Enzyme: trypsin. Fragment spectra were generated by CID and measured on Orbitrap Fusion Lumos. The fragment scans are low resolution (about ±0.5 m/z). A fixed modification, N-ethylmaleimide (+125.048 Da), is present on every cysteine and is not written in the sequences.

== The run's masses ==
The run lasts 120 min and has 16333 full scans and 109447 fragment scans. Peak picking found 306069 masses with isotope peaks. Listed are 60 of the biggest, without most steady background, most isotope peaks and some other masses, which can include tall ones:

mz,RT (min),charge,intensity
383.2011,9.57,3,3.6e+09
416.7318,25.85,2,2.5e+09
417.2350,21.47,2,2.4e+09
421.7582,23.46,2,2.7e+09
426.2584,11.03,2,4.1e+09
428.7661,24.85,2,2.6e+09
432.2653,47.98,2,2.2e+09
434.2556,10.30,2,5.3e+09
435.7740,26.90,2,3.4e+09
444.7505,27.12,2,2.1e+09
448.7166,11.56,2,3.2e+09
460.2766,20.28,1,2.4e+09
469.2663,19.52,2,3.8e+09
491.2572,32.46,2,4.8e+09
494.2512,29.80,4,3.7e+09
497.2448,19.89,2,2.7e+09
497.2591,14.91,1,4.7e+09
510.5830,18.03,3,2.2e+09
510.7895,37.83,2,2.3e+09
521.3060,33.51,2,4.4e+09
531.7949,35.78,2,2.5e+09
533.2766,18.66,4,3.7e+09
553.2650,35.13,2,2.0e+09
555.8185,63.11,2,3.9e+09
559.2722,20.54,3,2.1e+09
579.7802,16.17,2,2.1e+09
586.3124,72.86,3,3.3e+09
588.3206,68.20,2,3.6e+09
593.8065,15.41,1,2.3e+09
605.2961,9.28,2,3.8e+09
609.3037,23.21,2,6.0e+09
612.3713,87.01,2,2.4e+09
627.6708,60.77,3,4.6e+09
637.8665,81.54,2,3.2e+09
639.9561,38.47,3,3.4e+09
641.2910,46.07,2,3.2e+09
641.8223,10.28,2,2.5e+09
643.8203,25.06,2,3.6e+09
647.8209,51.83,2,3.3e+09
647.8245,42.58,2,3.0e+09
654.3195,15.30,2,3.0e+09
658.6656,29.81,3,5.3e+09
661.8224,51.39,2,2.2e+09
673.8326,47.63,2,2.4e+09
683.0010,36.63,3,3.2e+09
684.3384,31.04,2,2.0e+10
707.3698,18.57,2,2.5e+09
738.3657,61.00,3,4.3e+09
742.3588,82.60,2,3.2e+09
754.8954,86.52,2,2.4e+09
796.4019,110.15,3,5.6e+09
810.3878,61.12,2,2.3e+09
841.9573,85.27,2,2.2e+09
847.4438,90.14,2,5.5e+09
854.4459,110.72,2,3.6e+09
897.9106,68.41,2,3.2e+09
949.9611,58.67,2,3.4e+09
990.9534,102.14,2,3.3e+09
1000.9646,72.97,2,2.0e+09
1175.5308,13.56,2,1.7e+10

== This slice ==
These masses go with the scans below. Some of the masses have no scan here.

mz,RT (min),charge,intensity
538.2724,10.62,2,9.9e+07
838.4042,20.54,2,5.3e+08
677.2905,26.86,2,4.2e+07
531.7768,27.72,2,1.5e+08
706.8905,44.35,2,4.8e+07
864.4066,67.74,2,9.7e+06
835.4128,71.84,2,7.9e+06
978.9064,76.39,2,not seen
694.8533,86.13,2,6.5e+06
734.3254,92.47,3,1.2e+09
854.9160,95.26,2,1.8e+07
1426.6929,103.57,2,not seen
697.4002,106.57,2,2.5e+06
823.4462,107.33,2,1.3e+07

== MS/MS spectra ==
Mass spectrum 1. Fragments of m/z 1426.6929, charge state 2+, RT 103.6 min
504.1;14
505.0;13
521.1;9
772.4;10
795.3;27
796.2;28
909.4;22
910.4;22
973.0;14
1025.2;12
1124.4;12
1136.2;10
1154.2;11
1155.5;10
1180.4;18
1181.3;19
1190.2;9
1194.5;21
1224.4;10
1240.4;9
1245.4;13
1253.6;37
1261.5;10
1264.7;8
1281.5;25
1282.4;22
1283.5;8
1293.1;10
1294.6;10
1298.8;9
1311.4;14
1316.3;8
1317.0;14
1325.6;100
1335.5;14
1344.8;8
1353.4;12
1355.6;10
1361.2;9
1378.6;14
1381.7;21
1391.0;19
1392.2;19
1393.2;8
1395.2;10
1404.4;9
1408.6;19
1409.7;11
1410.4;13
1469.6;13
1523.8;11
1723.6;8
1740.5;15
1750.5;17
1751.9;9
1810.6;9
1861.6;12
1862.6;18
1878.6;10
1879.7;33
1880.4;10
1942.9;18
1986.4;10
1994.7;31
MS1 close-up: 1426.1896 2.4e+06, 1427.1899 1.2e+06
Proposed sequence: TTPTGWTLDQCIQTGVDN(+0.98)PGHPFIK
Est. probability: 0.50
Alternatives: TTPTGWTLDQCIQTGVDNPGHPFIK picked at isotope +1 [0.35]
Identified fragments, assuming the first:
ion	m/z
y4	504.1
y7	795.3
b9	973.0
y9	1025.2
y10	1124.4
y11	1181.3
b11-H2O	1311.4
y23++	1325.6
y13	1410.4
y14	1523.8
y15	1751.9
b16-NH3	1810.6
y16-H2O	1861.6
y16-NH3	1862.6
y16	1879.7
y17	1994.7

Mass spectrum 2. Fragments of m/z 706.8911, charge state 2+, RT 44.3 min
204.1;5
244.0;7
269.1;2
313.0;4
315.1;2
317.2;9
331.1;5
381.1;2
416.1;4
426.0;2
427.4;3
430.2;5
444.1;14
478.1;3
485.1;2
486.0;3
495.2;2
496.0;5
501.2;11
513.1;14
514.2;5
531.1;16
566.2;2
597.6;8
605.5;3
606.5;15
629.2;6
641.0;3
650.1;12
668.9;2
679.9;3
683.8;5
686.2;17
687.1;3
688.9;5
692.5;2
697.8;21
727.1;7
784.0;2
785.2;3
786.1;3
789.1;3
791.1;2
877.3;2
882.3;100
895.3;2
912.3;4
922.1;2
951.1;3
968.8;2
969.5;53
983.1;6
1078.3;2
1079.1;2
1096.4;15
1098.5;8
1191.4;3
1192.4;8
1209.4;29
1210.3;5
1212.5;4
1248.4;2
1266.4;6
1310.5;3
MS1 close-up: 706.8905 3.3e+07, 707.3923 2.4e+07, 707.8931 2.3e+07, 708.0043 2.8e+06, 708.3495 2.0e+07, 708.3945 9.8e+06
Proposed sequence: ISNESPVGQALIGK
Est. probability: 0.99
Alternatives: n/a
Identified fragments:
ion	m/z
y2	204.1
b3	315.1
y3	317.2
a4	416.1
b4-H2O	426.0
y4	430.2
b4	444.1
y5	501.2
b5-H2O	513.1
b5	531.1
y12++	606.5
y6	629.2
y13++	650.1
y7	686.2
y7 isotope	687.1
precursor-H2O++	697.8
b7	727.1
y8	785.2
y9	882.3
b9-NH3	895.3
b9	912.3
y10	969.5
b10	983.1
b11-H2O	1078.3
b11	1096.4
y11	1098.5
b12-H2O	1191.4
b12-NH3	1192.4
b12	1209.4
b12 isotope	1210.3
y12	1212.5
b13	1266.4

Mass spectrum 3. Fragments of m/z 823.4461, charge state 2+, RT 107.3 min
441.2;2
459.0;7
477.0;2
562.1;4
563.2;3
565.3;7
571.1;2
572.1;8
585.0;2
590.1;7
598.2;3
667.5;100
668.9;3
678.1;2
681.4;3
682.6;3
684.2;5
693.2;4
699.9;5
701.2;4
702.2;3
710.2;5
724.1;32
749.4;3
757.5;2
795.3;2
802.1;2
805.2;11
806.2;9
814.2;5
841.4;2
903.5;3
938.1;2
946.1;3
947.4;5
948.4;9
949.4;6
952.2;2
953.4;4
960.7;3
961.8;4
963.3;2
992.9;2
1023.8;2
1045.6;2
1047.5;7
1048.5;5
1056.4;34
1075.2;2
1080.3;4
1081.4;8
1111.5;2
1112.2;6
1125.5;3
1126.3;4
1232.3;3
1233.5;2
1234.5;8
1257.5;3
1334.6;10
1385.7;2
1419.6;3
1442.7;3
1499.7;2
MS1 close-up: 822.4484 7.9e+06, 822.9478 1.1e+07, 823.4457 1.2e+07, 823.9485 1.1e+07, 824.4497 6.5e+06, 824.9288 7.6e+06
Proposed sequence: VVLPGVGAFGDAMGNLK picked at isotope +1
Est. probability: 0.85
Alternatives: VVLPGVGAFGDAMGN(+0.98)LK [0.10]
Identified fragments, assuming the first:
ion	m/z
y5	562.1
b6	565.3
y14++	667.5
b8	693.2
y15++	724.1
y8	805.2
y9	952.2
y11	1080.3
b15	1385.7

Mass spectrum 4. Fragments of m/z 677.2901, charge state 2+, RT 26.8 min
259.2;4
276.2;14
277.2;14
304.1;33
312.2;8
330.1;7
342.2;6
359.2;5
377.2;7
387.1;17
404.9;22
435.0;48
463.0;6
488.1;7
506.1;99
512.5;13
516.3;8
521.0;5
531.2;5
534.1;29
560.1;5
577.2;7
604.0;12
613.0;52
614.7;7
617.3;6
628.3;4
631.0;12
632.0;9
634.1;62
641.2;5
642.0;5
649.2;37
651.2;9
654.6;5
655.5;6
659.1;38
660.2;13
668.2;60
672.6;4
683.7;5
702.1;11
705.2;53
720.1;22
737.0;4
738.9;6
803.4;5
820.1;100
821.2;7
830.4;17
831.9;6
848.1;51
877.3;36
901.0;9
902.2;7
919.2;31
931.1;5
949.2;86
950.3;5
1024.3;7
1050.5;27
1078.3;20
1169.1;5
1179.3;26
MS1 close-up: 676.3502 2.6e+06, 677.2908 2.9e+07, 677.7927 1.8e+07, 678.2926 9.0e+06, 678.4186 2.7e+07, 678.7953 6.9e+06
Proposed sequence: AGFEEDAQAMER
Est. probability: 0.99
Alternatives: n/a
Identified fragments:
ion	m/z
b3	276.2
y2	304.1
a4	377.2
b4-H2O	387.1
b4	404.9
y3	435.0
y4-H2O	488.1
y4	506.1
b5	534.1
y10++	613.0
b6-H2O	631.0
y5	634.1
b6	649.2
precursor-H2O++	668.2
b7-H2O	702.1
y6	705.2
b7	720.1
y7	820.1
y7 isotope	821.2
b8	848.1
b9-H2O	901.0
b9	919.2
y8-H2O	931.1
y8	949.2
y8 isotope	950.3
b10	1050.5
y9	1078.3
b11	1179.3

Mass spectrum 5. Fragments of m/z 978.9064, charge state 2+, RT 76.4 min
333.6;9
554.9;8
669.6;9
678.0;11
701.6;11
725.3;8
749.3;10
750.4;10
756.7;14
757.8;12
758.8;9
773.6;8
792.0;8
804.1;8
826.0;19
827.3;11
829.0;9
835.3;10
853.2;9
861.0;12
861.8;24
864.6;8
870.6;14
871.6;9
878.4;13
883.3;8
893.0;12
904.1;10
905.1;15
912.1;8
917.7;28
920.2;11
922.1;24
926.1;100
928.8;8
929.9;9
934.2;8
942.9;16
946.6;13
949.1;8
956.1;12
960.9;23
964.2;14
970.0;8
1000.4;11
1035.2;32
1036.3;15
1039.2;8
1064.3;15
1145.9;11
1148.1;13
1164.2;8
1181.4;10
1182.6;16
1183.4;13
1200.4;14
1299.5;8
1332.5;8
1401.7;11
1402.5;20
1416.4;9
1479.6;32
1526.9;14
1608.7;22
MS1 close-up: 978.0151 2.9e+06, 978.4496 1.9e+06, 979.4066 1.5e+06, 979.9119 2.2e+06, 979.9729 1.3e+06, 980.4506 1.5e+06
Proposed sequence: AYAQEDMIAAHMFENES
Est. probability: 0.99
Alternatives: n/a
Identified fragments:
ion	m/z
b6	678.0
b7-NH3	792.0
y15++ or b15++	861.8
y7	893.0
b8-H2O	904.1
b8-NH3	905.1
b8	922.1
b16++	926.1
y8	964.2
precursor-H2O++	970.0
y9	1035.2
y9 isotope	1036.3
b10	1064.3
y10	1148.1
b12	1332.5
b13	1479.6
b14	1608.7

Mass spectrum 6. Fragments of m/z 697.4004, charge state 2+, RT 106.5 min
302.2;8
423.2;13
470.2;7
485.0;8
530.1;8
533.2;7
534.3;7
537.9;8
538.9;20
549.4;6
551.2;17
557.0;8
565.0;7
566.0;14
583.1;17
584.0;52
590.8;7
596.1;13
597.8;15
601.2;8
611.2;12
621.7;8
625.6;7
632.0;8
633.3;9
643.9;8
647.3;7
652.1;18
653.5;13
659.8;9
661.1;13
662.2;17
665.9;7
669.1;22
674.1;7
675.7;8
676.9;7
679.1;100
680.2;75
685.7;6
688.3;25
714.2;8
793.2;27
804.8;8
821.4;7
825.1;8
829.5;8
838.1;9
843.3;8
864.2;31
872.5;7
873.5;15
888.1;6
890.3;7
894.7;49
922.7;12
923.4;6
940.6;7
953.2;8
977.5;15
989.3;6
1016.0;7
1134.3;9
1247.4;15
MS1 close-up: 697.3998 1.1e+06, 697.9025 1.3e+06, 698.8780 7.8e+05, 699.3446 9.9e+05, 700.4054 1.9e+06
Proposed sequence: TTTLLALEQYLK
Est. probability: 0.99
Alternatives: n/a
Identified fragments:
ion	m/z
y3	423.2
b5	530.1
y4-H2O	533.2
y4	551.2
b6-H2O	583.1
y10++	596.1
b6	601.2
y5-H2O	662.2
precursor-H2O++	688.3
b7	714.2
y6	793.2
b8	843.3
y7	864.2
y8	977.5
b10	1134.3
b11	1247.4

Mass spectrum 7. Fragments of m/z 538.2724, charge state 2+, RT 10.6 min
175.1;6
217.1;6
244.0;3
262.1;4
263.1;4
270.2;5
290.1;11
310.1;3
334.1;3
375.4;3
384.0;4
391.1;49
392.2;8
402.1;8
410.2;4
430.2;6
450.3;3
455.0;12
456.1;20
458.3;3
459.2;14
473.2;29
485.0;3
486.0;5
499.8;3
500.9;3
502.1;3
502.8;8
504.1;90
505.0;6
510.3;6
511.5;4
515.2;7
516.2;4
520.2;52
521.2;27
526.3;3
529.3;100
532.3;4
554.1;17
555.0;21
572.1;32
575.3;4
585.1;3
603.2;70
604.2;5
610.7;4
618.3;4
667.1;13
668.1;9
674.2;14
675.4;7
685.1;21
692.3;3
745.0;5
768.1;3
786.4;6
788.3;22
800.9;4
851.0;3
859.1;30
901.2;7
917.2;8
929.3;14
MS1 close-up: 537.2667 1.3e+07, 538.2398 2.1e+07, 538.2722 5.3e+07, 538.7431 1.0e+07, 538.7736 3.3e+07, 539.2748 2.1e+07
Proposed sequence: ASENAVLTDR
Est. probability: 0.99
Alternatives: n/a
Identified fragments:
ion	m/z
y1	175.1
y2	290.1
b4-H2O	384.0
y3	391.1
y3 isotope	392.2
b4	402.1
b5-H2O	455.0
b5-NH3	456.1
y8++	459.2
b5	473.2
y4-H2O	486.0
y9++	502.8
y4	504.1
y4 isotope	505.0
precursor-H2O++	529.3
b6-H2O	554.1
b6-NH3	555.0
b6	572.1
y5-H2O	585.1
y5	603.2
y5 isotope	604.2
b7-H2O	667.1
y6	674.2
y6 isotope	675.4
b7	685.1
b8	786.4
y7	788.3
b9	901.2

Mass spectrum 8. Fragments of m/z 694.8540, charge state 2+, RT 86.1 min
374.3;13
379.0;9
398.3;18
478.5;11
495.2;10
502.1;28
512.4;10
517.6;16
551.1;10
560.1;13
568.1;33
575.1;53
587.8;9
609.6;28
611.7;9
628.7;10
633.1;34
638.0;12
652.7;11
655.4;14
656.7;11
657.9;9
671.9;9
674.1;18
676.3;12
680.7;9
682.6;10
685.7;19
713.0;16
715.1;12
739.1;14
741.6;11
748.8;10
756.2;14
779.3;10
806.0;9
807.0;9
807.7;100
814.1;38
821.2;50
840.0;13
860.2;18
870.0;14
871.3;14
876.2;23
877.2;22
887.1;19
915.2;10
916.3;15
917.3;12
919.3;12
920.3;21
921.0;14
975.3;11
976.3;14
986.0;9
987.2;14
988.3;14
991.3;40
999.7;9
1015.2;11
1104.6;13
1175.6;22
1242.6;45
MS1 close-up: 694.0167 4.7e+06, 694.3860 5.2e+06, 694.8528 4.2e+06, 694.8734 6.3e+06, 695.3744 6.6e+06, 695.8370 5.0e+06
Proposed sequence: GLVQAVFVGCDR
Est. probability: 0.95
Alternatives: n/a
Identified fragments:
ion	m/z
y9++	560.1
b6	568.1
y4	575.1
y10++	609.6
y5	674.1
precursor-H2O++	685.7
y6	821.2
b9	871.3
y7	920.3
y8	991.3

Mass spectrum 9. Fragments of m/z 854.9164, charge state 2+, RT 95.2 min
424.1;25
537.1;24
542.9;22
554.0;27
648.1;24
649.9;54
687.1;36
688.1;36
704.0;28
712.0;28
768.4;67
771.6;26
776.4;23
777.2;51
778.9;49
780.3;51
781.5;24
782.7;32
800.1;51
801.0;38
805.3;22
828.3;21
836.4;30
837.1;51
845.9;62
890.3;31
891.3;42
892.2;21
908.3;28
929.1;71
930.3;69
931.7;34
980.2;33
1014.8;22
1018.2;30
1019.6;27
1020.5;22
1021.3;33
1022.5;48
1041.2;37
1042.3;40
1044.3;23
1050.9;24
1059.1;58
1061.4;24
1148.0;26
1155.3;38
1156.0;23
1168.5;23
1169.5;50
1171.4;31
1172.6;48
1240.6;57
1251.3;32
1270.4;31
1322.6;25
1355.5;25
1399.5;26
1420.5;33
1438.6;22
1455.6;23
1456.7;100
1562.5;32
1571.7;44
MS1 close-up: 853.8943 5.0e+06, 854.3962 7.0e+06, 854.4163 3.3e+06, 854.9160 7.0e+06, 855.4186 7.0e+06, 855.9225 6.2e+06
Proposed sequence: HDTDAFIQ(+0.98)LIDEYK
Est. probability: 0.75
Alternatives: HDTDAFIQLIDEYK picked at isotope +1 [0.15]
Identified fragments, assuming the first:
ion	m/z
y4-NH3	537.1
y4	554.0
b6	687.1
y6	780.3
b7	800.1
precursor-H2O++	845.9
b8	929.1
y8	1022.5
b9	1042.3
b10	1155.3
y9	1169.5
y10	1240.6
b11	1270.4
y11	1355.5
b12	1399.5
y12-H2O	1438.6
y12	1456.7
b13	1562.5
y13	1571.7

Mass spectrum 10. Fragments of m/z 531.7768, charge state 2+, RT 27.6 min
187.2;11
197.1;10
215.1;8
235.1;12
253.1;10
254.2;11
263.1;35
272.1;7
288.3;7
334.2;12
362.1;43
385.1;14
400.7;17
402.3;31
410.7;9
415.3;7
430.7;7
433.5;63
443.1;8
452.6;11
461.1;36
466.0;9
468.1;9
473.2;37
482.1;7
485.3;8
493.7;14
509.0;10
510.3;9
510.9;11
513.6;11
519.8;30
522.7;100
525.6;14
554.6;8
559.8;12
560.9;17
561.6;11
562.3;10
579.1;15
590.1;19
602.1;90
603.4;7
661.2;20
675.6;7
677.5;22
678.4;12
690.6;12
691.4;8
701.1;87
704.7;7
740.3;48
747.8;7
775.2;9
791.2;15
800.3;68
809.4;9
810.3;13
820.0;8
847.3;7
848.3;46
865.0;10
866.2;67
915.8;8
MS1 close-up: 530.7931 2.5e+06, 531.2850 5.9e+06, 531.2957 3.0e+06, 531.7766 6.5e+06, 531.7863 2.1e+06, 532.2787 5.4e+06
Proposed sequence: FDVVEAPASK
Est. probability: 0.99
Alternatives: n/a
Identified fragments:
ion	m/z
a2	235.1
b2	263.1
b3	362.1
y4-NH3	385.1
y8++	400.7
y4	402.3
b4-H2O	443.1
b4	461.1
y5	473.2
precursor-H2O++	522.7
b5	590.1
y6	602.1
b6	661.2
y7	701.1
y8	800.3

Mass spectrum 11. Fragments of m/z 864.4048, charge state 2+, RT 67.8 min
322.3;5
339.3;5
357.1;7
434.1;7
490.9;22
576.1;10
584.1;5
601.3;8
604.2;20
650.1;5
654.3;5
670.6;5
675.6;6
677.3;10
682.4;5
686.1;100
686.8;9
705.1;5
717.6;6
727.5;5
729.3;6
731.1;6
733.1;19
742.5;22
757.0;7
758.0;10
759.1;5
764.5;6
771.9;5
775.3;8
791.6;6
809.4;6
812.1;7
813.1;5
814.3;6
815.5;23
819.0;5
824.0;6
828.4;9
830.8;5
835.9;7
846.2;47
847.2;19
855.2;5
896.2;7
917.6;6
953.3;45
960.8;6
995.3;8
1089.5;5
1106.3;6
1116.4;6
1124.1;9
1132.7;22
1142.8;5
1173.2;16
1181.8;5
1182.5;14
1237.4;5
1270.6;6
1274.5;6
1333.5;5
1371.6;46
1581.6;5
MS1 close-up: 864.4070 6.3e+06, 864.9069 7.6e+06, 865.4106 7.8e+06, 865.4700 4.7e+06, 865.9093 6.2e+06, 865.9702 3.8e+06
Proposed sequence: ENLPTGYGYELGGMAR
Est. probability: 0.99
Alternatives: n/a
Identified fragments:
ion	m/z
b3	357.1
y4	434.1
y5	490.9
a6	584.1
y6	604.2
y13-H2O++	677.3
y13++	686.1
y7	733.1
y14++	742.5
b7-H2O	757.0
b7-NH3	758.0
b7-NH3 isotope	759.1
b7	775.3
b8-H2O	814.3
precursor-H2O++	855.2
y8	896.2
y9	953.3
b9	995.3
b10-H2O	1106.3
y10	1116.4
b10	1124.1
y11	1173.2
b11	1237.4
y12	1274.5
b13-H2O	1333.5
y13	1371.6
y15-NH3	1581.6

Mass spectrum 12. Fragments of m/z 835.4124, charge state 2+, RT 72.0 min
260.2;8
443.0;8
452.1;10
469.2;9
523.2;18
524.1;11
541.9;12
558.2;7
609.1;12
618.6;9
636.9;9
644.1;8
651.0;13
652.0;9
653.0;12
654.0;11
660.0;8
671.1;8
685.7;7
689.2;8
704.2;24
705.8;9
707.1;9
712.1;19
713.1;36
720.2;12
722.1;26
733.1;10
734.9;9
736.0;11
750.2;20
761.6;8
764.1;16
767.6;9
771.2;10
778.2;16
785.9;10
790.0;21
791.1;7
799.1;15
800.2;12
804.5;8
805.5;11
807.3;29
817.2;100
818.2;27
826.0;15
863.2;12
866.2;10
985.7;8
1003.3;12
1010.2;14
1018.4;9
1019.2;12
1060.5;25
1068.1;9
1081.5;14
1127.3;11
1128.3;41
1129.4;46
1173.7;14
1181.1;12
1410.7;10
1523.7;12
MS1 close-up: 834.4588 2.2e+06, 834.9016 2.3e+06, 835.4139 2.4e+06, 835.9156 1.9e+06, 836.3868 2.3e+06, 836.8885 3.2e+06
Proposed sequence: STDEGVAFLVQYQGR
Est. probability: 0.99
Alternatives: n/a
Identified fragments:
ion	m/z
y4	523.2
y5	651.0
b7	660.0
y6	750.2
b8	807.3
y7	863.2
y8	1010.2
b10	1019.2
y9	1081.5
b11-H2O	1129.4

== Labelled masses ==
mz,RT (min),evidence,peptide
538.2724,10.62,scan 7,ASENAVLTDR
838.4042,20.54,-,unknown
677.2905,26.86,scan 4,AGFEEDAQAMER
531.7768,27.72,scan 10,FDVVEAPASK
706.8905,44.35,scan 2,ISNESPVGQALIGK
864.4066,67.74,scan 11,ENLPTGYGYELGGMAR
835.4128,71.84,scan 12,STDEGVAFLVQYQGR
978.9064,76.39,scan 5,AYAQEDMIAAHMFENES
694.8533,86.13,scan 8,GLVQAVFVGCDR
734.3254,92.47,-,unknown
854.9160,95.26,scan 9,HDTDAFIQ(+0.98)LIDEYK (uncertain)
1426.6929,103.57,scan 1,TTPTGWTLDQCIQTGVDN(+0.98)PGHPFIK (uncertain)
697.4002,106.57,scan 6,TTTLLALEQYLK
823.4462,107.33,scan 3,VVLPGVGAFGDAMGNLK picked at isotope +1